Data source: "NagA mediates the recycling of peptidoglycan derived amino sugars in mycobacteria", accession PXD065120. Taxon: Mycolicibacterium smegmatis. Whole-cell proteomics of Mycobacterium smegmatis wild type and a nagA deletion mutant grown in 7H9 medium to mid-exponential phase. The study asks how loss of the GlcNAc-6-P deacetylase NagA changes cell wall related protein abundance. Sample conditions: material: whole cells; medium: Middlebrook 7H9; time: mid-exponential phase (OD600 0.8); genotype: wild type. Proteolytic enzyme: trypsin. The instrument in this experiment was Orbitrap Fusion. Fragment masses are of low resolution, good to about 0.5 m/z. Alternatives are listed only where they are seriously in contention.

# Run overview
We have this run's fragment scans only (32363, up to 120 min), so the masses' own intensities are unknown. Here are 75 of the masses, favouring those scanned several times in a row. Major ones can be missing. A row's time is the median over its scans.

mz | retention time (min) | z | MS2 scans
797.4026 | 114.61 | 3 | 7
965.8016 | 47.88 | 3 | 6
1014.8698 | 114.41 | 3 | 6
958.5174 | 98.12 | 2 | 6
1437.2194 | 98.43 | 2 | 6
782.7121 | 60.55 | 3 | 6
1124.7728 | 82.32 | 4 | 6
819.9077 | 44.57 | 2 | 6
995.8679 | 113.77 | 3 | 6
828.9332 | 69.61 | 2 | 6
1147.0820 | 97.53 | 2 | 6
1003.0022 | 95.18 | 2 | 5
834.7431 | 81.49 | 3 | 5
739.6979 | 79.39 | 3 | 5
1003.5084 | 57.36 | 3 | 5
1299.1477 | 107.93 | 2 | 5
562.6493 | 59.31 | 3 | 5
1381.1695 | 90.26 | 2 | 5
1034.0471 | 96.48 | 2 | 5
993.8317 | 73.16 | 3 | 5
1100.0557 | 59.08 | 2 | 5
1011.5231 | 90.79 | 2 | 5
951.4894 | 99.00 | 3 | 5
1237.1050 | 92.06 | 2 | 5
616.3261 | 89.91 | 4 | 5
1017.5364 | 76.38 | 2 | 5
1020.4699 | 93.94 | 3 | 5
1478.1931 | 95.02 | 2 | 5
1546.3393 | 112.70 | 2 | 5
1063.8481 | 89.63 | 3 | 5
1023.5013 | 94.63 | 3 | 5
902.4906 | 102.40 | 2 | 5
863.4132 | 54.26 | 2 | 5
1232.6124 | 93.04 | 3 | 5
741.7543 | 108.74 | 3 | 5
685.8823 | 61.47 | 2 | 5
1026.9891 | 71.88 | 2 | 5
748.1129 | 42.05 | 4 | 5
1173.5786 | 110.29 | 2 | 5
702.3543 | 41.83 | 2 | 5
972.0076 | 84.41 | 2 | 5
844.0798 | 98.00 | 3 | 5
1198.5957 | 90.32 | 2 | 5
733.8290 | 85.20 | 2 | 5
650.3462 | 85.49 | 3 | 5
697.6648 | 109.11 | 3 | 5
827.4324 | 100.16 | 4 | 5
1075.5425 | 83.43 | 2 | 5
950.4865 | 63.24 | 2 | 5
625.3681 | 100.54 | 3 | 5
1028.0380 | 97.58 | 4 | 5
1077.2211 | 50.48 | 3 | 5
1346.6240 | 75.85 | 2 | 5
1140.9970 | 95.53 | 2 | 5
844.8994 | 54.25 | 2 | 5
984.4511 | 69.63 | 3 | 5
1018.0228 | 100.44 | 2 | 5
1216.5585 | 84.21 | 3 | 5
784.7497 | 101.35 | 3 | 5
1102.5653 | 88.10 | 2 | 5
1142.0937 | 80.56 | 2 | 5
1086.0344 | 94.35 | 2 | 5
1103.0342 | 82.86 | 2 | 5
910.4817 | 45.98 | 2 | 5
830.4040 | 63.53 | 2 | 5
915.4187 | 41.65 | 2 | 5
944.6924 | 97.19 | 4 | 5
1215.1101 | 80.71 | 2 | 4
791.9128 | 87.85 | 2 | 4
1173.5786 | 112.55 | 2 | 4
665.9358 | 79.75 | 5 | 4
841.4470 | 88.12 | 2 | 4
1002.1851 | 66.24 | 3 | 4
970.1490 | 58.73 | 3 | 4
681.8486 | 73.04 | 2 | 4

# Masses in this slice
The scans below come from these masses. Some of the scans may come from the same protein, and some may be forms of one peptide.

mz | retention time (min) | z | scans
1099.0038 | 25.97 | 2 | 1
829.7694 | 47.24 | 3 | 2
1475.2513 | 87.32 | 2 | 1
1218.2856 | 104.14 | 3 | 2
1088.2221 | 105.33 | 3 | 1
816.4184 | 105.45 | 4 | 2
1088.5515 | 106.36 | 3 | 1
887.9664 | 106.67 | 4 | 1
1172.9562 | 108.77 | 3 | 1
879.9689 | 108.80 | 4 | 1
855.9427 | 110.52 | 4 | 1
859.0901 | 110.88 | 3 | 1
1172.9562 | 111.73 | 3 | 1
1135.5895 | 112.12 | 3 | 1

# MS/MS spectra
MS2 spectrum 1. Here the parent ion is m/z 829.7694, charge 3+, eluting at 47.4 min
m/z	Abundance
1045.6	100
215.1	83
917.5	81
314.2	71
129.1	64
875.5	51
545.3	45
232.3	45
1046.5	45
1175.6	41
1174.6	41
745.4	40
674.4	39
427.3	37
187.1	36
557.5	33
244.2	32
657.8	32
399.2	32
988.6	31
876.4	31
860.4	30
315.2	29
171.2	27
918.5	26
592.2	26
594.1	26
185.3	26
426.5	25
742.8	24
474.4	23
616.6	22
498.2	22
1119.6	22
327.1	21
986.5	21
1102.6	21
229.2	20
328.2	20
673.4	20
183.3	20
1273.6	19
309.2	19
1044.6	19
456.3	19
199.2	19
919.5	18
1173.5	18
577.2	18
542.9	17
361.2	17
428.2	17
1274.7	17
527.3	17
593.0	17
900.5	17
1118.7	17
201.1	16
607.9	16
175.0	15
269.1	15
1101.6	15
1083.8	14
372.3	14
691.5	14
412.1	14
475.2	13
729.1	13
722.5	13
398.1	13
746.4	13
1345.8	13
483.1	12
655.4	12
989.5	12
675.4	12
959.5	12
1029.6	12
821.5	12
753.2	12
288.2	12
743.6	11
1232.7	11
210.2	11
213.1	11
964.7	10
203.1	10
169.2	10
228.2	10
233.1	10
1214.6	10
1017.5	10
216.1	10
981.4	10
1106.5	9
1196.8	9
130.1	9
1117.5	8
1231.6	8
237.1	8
First choice: KVVVTKDETTIVEGAGDAEAIQ[Deamidated]GR
Confidence: high, 98%
Lower-ranked matches: -
Assignments: 1045.6 -> y11; 917.5 -> y9; 545.3 -> y5; 232.3 -> y2; 1046.5 -> y11 iso1; 1174.6 -> y12; 745.4 -> y7; 674.4 -> y6; 657.8 -> b12++; 988.6 -> y10; 860.4 -> y8; 918.5 -> y9 iso1; 426.5 -> b4; 474.4 -> y4; 1273.6 -> y13; 456.3 -> y4-H2O; 361.2 -> y3; 1274.7 -> y13 iso1; 527.3 -> b5 or y5-H2O; 900.5 -> y9-NH3; 607.9 -> b11++; 1101.6 -> b10; 746.4 -> y7 iso1; 655.4 -> b6; 989.5 -> y10 iso1; 675.4 -> y6 iso1; 210.2 -> b2-H2O; 228.2 -> b2; 981.4 -> y19++; 237.1 -> y4++

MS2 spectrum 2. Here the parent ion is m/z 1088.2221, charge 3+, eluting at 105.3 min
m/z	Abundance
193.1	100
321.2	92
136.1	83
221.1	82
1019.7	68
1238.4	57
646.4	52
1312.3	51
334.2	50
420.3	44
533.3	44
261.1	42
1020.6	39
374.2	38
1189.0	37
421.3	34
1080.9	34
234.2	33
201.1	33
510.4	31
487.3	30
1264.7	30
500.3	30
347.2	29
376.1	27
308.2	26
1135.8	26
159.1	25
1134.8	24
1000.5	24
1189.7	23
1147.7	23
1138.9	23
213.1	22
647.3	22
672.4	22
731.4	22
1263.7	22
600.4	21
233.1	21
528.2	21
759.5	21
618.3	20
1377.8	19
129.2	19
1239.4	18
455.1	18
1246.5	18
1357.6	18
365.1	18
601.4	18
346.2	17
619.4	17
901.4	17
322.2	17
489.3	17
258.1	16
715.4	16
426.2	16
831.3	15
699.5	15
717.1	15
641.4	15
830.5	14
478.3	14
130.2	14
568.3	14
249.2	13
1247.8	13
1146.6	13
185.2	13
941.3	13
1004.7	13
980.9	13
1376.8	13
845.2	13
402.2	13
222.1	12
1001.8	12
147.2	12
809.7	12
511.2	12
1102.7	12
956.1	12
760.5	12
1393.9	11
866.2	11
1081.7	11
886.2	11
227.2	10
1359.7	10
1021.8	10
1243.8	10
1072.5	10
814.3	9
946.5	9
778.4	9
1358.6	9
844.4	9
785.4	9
First choice: GYISGYFVTDAERQEAVLEDPYILLVSSK
Confidence: high, 99%
Lower-ranked matches: -
Assignments: 193.1 -> a2; 321.2 -> y3; 136.1 -> Imm-Y; 221.1 -> b2; 1019.7 -> y9; 1238.4 -> y22++; 646.4 -> y6; 334.2 -> b3; 420.3 -> y4; 533.3 -> y5; 1020.6 -> y9 iso1; 1189.0 -> y21++; 1080.9 -> y19++; 234.2 -> y2; 510.4 -> y9++; 1134.8 -> y10; 1000.5 -> b18++; 647.3 -> y6 iso1; 1263.7 -> y11; 759.5 -> y7; 641.4 -> b6; 478.3 -> b5; 1146.6 -> a11; 1376.8 -> y12; 402.2 -> y4-H2O; 147.2 -> y1; 760.5 -> y7 iso1; 1243.8 -> b22-H2O++; 785.4 -> b14-H2O++

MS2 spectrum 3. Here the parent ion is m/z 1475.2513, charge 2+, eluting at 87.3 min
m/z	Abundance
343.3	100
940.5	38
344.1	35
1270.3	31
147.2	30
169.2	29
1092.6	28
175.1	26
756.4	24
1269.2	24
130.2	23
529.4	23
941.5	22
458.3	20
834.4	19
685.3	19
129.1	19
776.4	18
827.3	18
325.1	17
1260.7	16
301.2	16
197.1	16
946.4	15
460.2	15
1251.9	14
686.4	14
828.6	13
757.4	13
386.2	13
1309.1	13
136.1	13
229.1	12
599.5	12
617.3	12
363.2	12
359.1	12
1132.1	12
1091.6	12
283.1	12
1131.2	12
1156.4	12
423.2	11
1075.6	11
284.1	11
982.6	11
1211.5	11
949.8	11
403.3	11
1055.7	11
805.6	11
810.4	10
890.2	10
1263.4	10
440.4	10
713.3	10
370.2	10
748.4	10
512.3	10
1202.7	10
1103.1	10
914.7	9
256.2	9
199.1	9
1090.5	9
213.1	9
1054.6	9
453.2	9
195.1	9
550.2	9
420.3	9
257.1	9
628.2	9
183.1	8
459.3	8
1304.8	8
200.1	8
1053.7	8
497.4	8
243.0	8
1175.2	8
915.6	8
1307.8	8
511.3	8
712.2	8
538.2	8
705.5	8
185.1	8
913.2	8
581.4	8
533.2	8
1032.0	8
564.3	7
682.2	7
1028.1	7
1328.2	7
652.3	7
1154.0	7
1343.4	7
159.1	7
First choice: VSNLPAGHGLNAATGEYEDLLAAGVADPVK
Confidence: high, 99%
Lower-ranked matches: -
Assignments: 343.3 -> y3; 940.5 -> y10; 147.2 -> y1; 169.2 -> b2-H2O; 756.4 -> y8; 529.4 -> y5; 941.5 -> y10 iso1; 458.3 -> y4; 685.3 -> y7; 129.1 -> y1-H2O; 776.4 -> b8; 301.2 -> b3; 946.4 -> b10; 757.4 -> y8 iso1; 386.2 -> a4; 136.1 -> Imm-Y; 283.1 -> b3-H2O; 810.4 -> y9-NH3; 748.4 -> a8; 512.3 -> y5-NH3; 1202.7 -> b13; 459.3 -> y4 iso1; 1053.7 -> y11; 564.3 -> b6-H2O; 159.1 -> a2

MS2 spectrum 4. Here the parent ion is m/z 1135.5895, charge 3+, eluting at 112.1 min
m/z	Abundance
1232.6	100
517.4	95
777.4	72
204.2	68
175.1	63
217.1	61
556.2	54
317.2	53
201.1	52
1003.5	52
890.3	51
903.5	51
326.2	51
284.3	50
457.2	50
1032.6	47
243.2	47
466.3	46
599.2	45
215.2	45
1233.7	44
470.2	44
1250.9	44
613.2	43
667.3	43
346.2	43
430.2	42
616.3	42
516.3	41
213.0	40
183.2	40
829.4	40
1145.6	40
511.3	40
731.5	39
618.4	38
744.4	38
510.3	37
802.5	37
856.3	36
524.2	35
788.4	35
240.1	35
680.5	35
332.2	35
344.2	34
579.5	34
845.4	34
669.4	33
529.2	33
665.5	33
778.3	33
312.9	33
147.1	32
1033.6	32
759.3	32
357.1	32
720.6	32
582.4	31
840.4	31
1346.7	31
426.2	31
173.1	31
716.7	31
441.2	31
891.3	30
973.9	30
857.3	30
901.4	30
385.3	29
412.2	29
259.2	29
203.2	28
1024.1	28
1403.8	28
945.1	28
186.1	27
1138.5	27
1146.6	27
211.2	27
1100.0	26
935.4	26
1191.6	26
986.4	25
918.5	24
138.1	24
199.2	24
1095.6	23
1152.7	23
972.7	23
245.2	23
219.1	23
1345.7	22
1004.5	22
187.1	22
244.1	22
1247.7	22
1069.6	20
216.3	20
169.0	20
First choice: AM[Oxidation]LQDMAILTGGQVISEEVGLSLETADVSLLGK
Confidence: medium, 75%
Lower-ranked matches: AMLQDM[Oxidation]AILTGGQVISEEVGLSLETADVSLLGK (very low, 25%)
Assignments for the first candidate: 1232.6 -> y12; 517.4 -> y5; 777.4 -> b7; 204.2 -> y2; 317.2 -> y3; 201.1 -> b2-H2O; 1003.5 -> b9; 903.5 -> y9; 1032.6 -> y10; 1233.7 -> y12 iso1; 430.2 -> y4; 616.3 -> y6; 1145.6 -> y11; 731.5 -> y7; 802.5 -> y8; 332.2 -> b3; 778.3 -> b7 iso1; 147.1 -> y1; 1033.6 -> y10 iso1; 759.3 -> b7-H2O; 1346.7 -> b13; 412.2 -> y4-H2O; 259.2 -> y5++; 186.1 -> y2-H2O; 1146.6 -> y11 iso1; 986.4 -> b9-NH3; 219.1 -> b2; 1345.7 -> y13; 1004.5 -> b9 iso1

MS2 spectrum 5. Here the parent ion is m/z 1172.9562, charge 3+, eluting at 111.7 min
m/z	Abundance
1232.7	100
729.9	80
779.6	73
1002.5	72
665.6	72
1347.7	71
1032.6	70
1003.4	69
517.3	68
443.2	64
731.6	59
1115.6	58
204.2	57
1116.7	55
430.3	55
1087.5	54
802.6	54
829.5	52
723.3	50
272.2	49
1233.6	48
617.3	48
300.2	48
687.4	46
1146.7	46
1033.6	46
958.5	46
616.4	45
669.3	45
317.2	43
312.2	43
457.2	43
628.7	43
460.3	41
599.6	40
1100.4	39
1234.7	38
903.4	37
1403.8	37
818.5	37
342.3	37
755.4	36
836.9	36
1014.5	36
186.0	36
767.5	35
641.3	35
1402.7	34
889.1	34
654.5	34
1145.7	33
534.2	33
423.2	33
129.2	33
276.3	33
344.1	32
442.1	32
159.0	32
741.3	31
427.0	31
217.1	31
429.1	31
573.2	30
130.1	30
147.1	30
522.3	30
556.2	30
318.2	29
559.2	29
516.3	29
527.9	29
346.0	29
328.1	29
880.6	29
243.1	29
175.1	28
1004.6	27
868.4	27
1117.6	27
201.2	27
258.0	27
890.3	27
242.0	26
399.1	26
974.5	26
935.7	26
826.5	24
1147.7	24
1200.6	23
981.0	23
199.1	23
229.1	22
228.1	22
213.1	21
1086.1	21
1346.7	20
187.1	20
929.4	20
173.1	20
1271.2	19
First choice: KAMLQDMAILTGGQVISEEVGLSLETADVSLLGK
Confidence: high, 99%
Lower-ranked matches: -
Assignments: 1232.7 -> y12; 729.9 -> b14++; 779.6 -> b15++; 1002.5 -> b9; 1032.6 -> y10; 517.3 -> y5; 731.6 -> y7; 1115.6 -> b10; 204.2 -> y2; 430.3 -> y4; 802.6 -> y8; 1233.6 -> y12 iso1; 687.4 -> b6; 1033.6 -> y10 iso1; 616.4 -> y6; 317.2 -> y3; 1403.8 -> y14 iso1; 818.5 -> b7; 1402.7 -> y14; 1145.7 -> y11; 129.2 -> y1-H2O; 147.1 -> y1; 880.6 -> y17++

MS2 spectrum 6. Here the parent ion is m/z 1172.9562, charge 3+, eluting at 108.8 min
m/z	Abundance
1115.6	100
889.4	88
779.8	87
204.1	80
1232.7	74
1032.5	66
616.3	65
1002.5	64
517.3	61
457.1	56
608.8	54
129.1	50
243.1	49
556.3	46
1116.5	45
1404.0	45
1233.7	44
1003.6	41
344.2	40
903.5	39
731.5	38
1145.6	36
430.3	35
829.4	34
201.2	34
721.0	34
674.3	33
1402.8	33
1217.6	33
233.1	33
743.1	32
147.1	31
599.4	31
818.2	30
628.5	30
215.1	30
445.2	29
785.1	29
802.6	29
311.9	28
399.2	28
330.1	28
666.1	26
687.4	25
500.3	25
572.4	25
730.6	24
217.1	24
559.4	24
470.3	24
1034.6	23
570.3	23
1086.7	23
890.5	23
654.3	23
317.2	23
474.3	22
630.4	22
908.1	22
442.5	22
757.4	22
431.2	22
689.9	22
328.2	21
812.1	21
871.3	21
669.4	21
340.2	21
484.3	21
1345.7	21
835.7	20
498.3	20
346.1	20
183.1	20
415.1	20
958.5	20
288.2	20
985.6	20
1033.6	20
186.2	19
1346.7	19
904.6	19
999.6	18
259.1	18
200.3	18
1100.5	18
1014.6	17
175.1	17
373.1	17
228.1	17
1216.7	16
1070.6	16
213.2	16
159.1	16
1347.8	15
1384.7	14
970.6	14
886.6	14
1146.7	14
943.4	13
The same precursor as scan 5, but 3 min earlier. The peaks in common include scan 5's y5, y6, y7, y8, y10, y11, y12 and y14.
First choice: KAMLQDMAILTGGQVISEEVGLSLETADVSLLGK
Confidence: high, 99%
Lower-ranked matches: -
Assignments: 1115.6 -> b10; 889.4 -> b8; 204.1 -> y2; 1232.7 -> y12; 1032.5 -> y10; 616.3 -> y6; 1002.5 -> b9; 517.3 -> y5; 608.8 -> b11++; 129.1 -> y1-H2O; 1116.5 -> b10 iso1; 1233.7 -> y12 iso1; 1003.6 -> b9 iso1; 344.2 -> b6++; 903.5 -> y9; 731.5 -> y7; 1145.6 -> y11; 430.3 -> y4; 1402.8 -> y14; 147.1 -> y1; 445.2 -> b8++; 802.6 -> y8; 687.4 -> b6; 500.3 -> y5-NH3; 572.4 -> b5; 1086.7 -> b21++; 890.5 -> b8 iso1; 317.2 -> y3; 669.4 -> b6-H2O; 1345.7 -> y13; 183.1 -> b2-NH3; 1033.6 -> y10 iso1; 186.2 -> y2-H2O; 1346.7 -> y13 iso1; 904.6 -> y9 iso1; 999.6 -> b19-H2O++; 1014.6 -> y10-H2O; 1216.7 -> b11; 159.1 -> y3++; 1384.7 -> b27-H2O++ or y14-H2O; 1146.7 -> y11 iso1

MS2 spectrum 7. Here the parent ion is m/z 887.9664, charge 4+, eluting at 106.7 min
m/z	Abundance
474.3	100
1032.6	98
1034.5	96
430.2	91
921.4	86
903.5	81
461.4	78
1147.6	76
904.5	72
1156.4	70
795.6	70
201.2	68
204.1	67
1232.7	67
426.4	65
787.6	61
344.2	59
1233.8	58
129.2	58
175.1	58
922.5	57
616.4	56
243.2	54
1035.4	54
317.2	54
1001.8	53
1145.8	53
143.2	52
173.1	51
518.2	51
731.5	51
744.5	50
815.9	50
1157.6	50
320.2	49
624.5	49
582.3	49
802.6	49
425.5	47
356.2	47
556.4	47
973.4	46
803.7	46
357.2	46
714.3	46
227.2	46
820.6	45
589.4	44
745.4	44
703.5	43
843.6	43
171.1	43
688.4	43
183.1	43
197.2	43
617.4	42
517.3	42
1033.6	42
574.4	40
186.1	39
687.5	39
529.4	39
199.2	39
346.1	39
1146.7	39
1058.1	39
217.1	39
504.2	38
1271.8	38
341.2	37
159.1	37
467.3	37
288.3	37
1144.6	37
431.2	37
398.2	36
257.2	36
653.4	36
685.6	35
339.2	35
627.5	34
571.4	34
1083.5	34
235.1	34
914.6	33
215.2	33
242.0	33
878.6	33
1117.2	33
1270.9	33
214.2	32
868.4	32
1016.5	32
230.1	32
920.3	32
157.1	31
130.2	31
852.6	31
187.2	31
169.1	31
Relative to scan 5, the neutral mass is about 31.99 Da heavier. The peaks in common include that scan's y4, y5, y6, y7, y8, y10, y11 and y12. Shifted by that mass, divided by the ion's charge: that scan's b9 to 1034.5, b10 to 1147.6, b15++ to 795.6.
First choice: KAM[Oxidation]LQDM[Oxidation]AILTGGQVISEEVGLSLETADVSLLGK
Confidence: high, 99%
Lower-ranked matches: -
Assignments: 1032.6 -> y10; 1034.5 -> b9; 430.2 -> y4; 921.4 -> b8; 903.5 -> y9; 1147.6 -> b10; 795.6 -> b15++; 204.1 -> y2; 1232.7 -> y12; 1233.8 -> y12 iso1; 922.5 -> b8 iso1; 616.4 -> y6; 1035.4 -> b9 iso1; 317.2 -> y3; 1145.8 -> y11; 731.5 -> y7; 802.6 -> y8; 517.3 -> y5; 1033.6 -> y10 iso1; 186.1 -> y2-H2O; 1146.7 -> y11 iso1; 431.2 -> y4 iso1

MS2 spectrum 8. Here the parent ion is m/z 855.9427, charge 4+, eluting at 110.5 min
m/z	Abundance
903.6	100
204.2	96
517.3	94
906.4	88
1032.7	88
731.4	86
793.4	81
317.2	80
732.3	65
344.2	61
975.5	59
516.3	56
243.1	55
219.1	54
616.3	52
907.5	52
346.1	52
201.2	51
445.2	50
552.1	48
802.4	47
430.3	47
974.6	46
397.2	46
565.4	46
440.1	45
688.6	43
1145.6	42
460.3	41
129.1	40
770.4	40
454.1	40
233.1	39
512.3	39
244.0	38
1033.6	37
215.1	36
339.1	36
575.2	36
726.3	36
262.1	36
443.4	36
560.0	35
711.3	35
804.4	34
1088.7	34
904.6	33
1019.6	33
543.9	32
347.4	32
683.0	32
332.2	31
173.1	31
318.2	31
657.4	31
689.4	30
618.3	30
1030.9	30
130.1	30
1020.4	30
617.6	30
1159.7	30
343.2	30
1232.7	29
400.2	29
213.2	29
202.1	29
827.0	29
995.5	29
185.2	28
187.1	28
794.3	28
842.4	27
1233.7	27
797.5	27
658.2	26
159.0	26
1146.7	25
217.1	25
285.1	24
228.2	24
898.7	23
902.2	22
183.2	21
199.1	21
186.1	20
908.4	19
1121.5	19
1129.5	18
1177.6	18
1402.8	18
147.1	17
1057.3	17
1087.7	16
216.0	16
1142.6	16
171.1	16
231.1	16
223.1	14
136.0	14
Relative to scan 7, the neutral mass is about 128.09 Da lighter. The peaks in common include that scan's y5, y6, y7, y8, y9, y10, y11 and y12. Moved by the same mass: scan 7's b8 to 793.4 (b7 here), b9 to 906.4 (b8 here), b10 to 1019.6 (b9 here).
First choice: AM[Oxidation]LQDM[Oxidation]AILTGGQVISEEVGLSLETADVSLLGK
Confidence: high, 99%
Lower-ranked matches: -
Assignments: 903.6 -> y9; 204.2 -> y2; 517.3 -> y5; 906.4 -> b8; 1032.7 -> y10; 731.4 -> y7; 793.4 -> b7; 317.2 -> y3; 219.1 -> b2; 616.3 -> y6; 907.5 -> b8 iso1; 802.4 -> y8; 430.3 -> y4; 1145.6 -> y11; 460.3 -> b4; 129.1 -> y1-H2O; 1033.6 -> y10 iso1; 575.2 -> b5; 904.6 -> y9 iso1; 1019.6 -> b9; 332.2 -> b3; 1232.7 -> y12; 187.1 -> y2-NH3; 794.3 -> b7 iso1; 1233.7 -> y12 iso1; 159.0 -> y3++; 1146.7 -> y11 iso1; 1129.5 -> b22-H2O++; 1177.6 -> b11; 1402.8 -> y14; 147.1 -> y1; 1142.6 -> y23-NH3++ or y23-H2O++

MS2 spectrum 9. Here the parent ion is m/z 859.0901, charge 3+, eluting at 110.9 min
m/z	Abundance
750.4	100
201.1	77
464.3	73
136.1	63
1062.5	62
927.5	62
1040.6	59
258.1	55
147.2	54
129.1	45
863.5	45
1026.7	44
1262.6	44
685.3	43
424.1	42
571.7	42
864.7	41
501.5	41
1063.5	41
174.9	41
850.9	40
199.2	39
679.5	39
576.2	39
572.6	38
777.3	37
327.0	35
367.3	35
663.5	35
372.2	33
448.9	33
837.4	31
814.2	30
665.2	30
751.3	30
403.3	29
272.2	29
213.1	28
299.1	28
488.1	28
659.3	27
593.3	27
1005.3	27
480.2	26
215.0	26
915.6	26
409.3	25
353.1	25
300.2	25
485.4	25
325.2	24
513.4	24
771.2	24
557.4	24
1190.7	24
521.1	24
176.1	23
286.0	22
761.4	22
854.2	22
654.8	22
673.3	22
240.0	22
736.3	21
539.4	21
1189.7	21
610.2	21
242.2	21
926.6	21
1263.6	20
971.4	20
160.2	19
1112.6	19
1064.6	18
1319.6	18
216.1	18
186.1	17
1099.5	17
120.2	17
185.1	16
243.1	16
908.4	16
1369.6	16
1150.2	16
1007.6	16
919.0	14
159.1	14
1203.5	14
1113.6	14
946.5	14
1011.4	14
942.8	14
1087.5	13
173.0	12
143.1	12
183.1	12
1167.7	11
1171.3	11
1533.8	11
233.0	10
First choice: EQIAATAGISAGDQSIGDLIAEAMDK
Confidence: fairly high, 90%
Lower-ranked matches: -
Assignments: 464.3 -> y4; 1062.5 -> y10; 258.1 -> b2; 147.2 -> y1; 129.1 -> y1-H2O; 1262.6 -> y12; 685.3 -> b7; 1063.5 -> y10 iso1; 777.3 -> y7; 593.3 -> y5; 353.1 -> b3-H2O; 1263.6 -> y12 iso1

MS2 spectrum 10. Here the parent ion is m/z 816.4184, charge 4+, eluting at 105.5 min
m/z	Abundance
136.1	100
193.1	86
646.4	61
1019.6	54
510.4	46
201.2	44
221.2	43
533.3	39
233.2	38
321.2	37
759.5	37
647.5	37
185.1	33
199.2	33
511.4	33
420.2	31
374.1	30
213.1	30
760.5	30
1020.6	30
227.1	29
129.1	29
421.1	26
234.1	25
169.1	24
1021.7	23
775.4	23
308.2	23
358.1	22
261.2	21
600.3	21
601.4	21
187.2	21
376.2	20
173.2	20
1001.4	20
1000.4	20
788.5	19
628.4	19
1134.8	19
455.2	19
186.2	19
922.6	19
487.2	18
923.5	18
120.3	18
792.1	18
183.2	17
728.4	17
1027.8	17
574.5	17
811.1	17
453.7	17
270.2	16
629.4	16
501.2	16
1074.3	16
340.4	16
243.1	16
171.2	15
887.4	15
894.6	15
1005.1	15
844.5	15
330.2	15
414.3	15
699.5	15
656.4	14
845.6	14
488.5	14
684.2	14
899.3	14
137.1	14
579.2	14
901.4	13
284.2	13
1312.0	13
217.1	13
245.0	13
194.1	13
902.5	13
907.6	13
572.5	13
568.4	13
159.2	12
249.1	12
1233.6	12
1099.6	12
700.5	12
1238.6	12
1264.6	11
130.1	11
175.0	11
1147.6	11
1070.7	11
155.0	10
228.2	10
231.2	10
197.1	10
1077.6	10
The same neutral mass as scan 2, at another charge and at about the same time. The peaks in common include scan 2's y3, y4, y5, y6, y7, y9, y9++ and y22++.
First choice: GYISGYFVTDAERQEAVLEDPYILLVSSK
Confidence: high, 99%
Lower-ranked matches: -
Assignments: 136.1 -> Imm-Y; 193.1 -> a2; 646.4 -> y6; 1019.6 -> y9; 510.4 -> y9++; 533.3 -> y5; 321.2 -> y3; 759.5 -> y7; 420.2 -> y4; 1020.6 -> y9 iso1; 129.1 -> y1-H2O; 234.1 -> y2; 1000.4 -> b18++; 922.6 -> y8; 887.4 -> b8; 894.6 -> b16++; 1312.0 -> y23++; 217.1 -> y2-NH3; 1238.6 -> y22++

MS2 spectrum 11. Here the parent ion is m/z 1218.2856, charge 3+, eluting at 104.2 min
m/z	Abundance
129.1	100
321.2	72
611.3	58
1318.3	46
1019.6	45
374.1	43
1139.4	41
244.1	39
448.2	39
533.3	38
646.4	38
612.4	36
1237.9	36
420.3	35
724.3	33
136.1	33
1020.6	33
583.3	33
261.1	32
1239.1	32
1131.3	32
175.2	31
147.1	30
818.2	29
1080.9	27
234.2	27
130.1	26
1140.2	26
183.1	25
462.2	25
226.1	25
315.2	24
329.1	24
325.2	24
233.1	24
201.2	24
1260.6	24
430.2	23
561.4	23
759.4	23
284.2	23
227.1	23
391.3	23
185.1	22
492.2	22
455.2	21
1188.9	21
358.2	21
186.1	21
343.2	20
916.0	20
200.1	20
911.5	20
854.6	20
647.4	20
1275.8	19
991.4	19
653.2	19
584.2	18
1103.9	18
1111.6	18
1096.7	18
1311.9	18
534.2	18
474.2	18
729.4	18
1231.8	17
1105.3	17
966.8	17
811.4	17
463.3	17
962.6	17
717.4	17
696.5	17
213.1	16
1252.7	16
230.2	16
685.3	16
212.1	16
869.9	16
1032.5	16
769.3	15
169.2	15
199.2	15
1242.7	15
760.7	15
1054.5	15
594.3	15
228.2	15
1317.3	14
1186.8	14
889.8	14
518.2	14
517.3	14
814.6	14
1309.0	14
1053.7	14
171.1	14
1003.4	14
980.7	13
Compared with scan 10, the neutral mass is about 390.19 Da heavier. Shared peaks include that scan's y2, y3, y4, y5, y6, y7, y9 and y23++.
First choice: FDKGYISGYFVTDAERQEAVLEDPYILLVSSK
Confidence: high, 99%
Lower-ranked matches: -
Assignments: 129.1 -> y1-H2O; 321.2 -> y3; 611.3 -> b5; 1019.6 -> y9; 1139.4 -> b20++; 448.2 -> b4; 533.3 -> y5; 646.4 -> y6; 1237.9 -> y22++; 420.3 -> y4; 724.3 -> b6; 136.1 -> Imm-Y; 1020.6 -> y9 iso1; 583.3 -> a5; 147.1 -> y1; 234.2 -> y2; 430.2 -> b4-H2O; 759.4 -> y7; 391.3 -> b3; 1188.9 -> y21++; 647.4 -> y6 iso1; 1311.9 -> y23++; 534.2 -> y5 iso1; 811.4 -> b7; 594.3 -> b5-NH3; 980.7 -> y17++ or b17-H2O++

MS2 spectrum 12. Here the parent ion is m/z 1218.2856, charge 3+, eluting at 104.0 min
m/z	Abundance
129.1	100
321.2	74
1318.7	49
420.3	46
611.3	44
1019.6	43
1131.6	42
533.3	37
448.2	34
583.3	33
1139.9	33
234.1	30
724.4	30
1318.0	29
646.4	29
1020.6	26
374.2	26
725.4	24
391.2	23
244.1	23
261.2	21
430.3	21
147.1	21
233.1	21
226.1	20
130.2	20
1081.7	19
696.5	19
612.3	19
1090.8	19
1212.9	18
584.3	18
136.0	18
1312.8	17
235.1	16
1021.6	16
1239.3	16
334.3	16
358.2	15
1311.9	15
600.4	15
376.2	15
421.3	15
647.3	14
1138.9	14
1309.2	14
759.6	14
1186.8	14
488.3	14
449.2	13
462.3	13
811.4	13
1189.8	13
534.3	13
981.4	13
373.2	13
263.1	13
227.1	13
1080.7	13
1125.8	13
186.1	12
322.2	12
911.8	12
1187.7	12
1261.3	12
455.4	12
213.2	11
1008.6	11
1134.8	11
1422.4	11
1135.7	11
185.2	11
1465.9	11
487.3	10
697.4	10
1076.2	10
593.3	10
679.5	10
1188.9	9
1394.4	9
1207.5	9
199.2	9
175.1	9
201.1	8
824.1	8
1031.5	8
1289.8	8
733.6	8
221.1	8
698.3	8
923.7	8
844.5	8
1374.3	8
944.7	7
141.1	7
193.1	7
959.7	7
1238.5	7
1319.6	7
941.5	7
The same precursor as scan 11 and at about the same time. Recurring here: scan 11's y2, y3, y4, y5, y6, y7, y9 and y23++.
First choice: FDKGYISGYFVTDAERQEAVLEDPYILLVSSK
Confidence: high, 99%
Lower-ranked matches: -
Assignments: 129.1 -> y1-H2O; 321.2 -> y3; 420.3 -> y4; 611.3 -> b5; 1019.6 -> y9; 533.3 -> y5; 448.2 -> b4; 234.1 -> y2; 724.4 -> b6; 1318.0 -> b23++; 646.4 -> y6; 1020.6 -> y9 iso1; 374.2 -> b3-NH3; 391.2 -> b3; 147.1 -> y1; 612.3 -> b5 iso1; 136.0 -> Imm-Y; 1311.9 -> y23++; 421.3 -> y4 iso1; 647.3 -> y6 iso1; 759.6 -> y7; 449.2 -> b4 iso1; 811.4 -> b7; 534.3 -> y5 iso1; 373.2 -> b3-H2O; 263.1 -> b2; 1080.7 -> y19++ or b19-H2O++; 593.3 -> b5-H2O; 1031.5 -> b9; 1238.5 -> y22++

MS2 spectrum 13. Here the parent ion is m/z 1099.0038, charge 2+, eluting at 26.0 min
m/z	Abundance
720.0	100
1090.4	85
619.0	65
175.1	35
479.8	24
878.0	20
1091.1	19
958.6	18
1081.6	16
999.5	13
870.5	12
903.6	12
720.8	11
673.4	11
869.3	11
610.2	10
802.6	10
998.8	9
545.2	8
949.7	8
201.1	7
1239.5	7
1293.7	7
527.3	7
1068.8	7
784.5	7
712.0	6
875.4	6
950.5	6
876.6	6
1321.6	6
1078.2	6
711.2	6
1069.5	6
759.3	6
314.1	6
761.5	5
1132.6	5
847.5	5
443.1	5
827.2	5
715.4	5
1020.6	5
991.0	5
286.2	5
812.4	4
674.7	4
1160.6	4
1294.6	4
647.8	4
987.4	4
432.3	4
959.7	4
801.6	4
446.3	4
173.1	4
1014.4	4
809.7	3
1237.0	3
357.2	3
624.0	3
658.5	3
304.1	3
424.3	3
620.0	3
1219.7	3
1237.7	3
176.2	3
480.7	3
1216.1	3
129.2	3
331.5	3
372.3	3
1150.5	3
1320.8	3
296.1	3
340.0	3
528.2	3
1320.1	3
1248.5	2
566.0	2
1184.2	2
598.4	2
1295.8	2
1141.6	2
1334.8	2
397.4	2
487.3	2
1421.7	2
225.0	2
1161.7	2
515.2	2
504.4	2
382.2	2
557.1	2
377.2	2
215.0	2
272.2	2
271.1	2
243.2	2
First choice: AEIENSDSDYDREKLQER
Confidence: high, 99%
Lower-ranked matches: -
Assignments: 720.0 -> y11++; 1090.4 -> prec-H2O++; 619.0 -> y9++; 175.1 -> y1; 878.0 -> y14++; 958.6 -> y7; 673.4 -> y5; 802.6 -> y6; 998.8 -> y16++; 545.2 -> y4; 201.1 -> b2; 1239.5 -> b11; 527.3 -> y4-H2O; 784.5 -> y6-H2O; 759.3 -> b7; 314.1 -> b3; 432.3 -> y3; 959.7 -> y7 iso1; 173.1 -> a2; 304.1 -> y2; 1219.7 -> y9-NH3; 296.1 -> b3-H2O; 1421.7 -> y11-NH3

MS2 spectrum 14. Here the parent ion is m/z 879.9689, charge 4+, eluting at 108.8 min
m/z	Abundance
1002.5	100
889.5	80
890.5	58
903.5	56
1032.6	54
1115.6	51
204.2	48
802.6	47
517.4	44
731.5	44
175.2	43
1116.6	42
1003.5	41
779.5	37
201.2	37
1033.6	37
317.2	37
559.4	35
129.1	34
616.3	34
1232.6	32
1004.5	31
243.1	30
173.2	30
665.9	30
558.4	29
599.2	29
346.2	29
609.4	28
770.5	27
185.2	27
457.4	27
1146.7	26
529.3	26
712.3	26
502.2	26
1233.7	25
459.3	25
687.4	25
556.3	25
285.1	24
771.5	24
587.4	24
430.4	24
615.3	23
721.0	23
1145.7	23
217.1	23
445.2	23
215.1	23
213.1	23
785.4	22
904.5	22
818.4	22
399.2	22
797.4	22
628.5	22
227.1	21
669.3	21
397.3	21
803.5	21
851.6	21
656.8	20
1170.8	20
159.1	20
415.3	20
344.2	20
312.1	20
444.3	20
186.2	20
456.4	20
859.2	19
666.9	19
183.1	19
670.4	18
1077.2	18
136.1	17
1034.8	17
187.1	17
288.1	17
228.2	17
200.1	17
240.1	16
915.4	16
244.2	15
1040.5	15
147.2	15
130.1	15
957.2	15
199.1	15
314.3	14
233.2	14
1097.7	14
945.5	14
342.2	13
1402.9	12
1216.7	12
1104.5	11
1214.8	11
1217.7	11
The same neutral mass as scan 5, at another charge, but 3 min earlier. The peaks in common include scan 5's y5, y6, y7, y8, y10, y11, y12 and y14.
First choice: KAMLQDMAILTGGQVISEEVGLSLETADVSLLGK
Confidence: high, 99%
Lower-ranked matches: -
Assignments: 1002.5 -> b9; 889.5 -> b8; 890.5 -> b8 iso1; 903.5 -> y9; 1032.6 -> y10; 1115.6 -> b10; 204.2 -> y2; 802.6 -> y8; 517.4 -> y5; 731.5 -> y7; 1116.6 -> b10 iso1; 1003.5 -> b9 iso1; 779.5 -> b15++; 1033.6 -> y10 iso1; 317.2 -> y3; 129.1 -> y1-H2O; 616.3 -> y6; 1232.6 -> y12; 665.9 -> b13++; 558.4 -> b10++; 1233.7 -> y12 iso1; 687.4 -> b6; 430.4 -> y4; 1145.7 -> y11; 785.4 -> y8-NH3; 904.5 -> y9 iso1; 818.4 -> b7; 669.3 -> b6-H2O; 803.5 -> y8 iso1; 344.2 -> b6++; 444.3 -> b4; 183.1 -> b2-NH3; 200.1 -> b2; 147.2 -> y1; 1402.9 -> y14; 1216.7 -> b11; 1217.7 -> b11 iso1

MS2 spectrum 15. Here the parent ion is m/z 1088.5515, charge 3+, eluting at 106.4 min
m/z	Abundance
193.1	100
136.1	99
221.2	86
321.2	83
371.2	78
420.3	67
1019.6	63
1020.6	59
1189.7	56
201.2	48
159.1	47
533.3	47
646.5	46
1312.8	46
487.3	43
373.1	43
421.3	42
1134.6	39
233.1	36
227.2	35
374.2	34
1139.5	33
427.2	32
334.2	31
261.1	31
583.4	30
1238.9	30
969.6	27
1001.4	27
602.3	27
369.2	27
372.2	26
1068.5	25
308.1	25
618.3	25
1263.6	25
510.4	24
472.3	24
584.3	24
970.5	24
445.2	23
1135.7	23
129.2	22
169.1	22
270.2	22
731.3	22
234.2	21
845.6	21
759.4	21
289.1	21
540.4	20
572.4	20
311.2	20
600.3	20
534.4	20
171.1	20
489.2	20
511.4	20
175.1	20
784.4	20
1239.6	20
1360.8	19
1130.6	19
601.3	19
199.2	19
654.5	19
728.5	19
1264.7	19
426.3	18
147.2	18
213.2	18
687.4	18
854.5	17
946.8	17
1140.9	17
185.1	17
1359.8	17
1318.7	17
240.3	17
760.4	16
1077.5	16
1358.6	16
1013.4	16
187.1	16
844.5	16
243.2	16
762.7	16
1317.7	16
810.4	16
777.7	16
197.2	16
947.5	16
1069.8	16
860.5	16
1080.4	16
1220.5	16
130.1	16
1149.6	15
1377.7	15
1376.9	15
First choice: GYISGYFVTDAERQ[Deamidated]EAVLEDPYILLVSSK
Confidence: low, 40%
Lower-ranked matches: GYISGYFVTDAERQEAVLEDPYILLVSSK at M+1 (very low, 35%)
Assignments for the first candidate: 193.1 -> a2; 136.1 -> Imm-Y; 221.2 -> b2; 321.2 -> y3; 420.3 -> y4; 1019.6 -> y9; 533.3 -> y5; 646.5 -> y6; 1134.6 -> y10; 334.2 -> b3; 1238.9 -> y22++; 1263.6 -> y11; 510.4 -> y9++; 1135.7 -> y10 iso1; 129.2 -> y1-H2O; 234.2 -> y2; 759.4 -> y7 or y20+++; 534.4 -> y5 iso1; 1264.7 -> y11 iso1; 147.2 -> y1; 1359.8 -> y12-NH3; 1377.7 -> y12 iso1; 1376.9 -> y12

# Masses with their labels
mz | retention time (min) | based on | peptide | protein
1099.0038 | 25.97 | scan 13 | AEIENSDSDYDREKLQER | groEL2
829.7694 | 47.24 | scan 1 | KVVVTKDETTIVEGAGDAEAIQ[Deamidated]GR | groEL2
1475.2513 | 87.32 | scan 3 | VSNLPAGHGLNAATGEYEDLLAAGVADPVK | groEL2
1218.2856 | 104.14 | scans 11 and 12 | FDKGYISGYFVTDAERQEAVLEDPYILLVSSK | groEL2
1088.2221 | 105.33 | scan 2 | GYISGYFVTDAERQEAVLEDPYILLVSSK | groEL2
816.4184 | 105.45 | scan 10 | GYISGYFVTDAERQEAVLEDPYILLVSSK | groEL2
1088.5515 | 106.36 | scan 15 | GYISGYFVTDAERQ[Deamidated]EAVLEDPYILLVSSK (only a guess) | groEL2, if the peptide is right
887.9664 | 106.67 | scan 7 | KAM[Oxidation]LQDM[Oxidation]AILTGGQVISEEVGLSLETADVSLLGK | groEL2
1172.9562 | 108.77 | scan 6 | KAMLQDMAILTGGQVISEEVGLSLETADVSLLGK | groEL2
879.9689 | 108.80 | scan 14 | KAMLQDMAILTGGQVISEEVGLSLETADVSLLGK | groEL2
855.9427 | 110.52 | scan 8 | AM[Oxidation]LQDM[Oxidation]AILTGGQVISEEVGLSLETADVSLLGK | groEL2
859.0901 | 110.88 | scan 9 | EQIAATAGISAGDQSIGDLIAEAMDK | groEL2
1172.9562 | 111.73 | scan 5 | KAMLQDMAILTGGQVISEEVGLSLETADVSLLGK | groEL2
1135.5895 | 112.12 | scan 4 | AM[Oxidation]LQDMAILTGGQVISEEVGLSLETADVSLLGK (site uncertain) | groEL2

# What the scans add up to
- Scans 1, 2, 3, 4, 5, 6, 7, 8, 9, 10, 11, 12, 13 and 14: 8 peptides of Chaperonin GroEL 2 (groEL2, A0QQU5). These scans cover residues 141-166, 193-224, 284-317, 320-343, 349-366 and 466-495 of its 541 residues. Scan 15 may belong here too.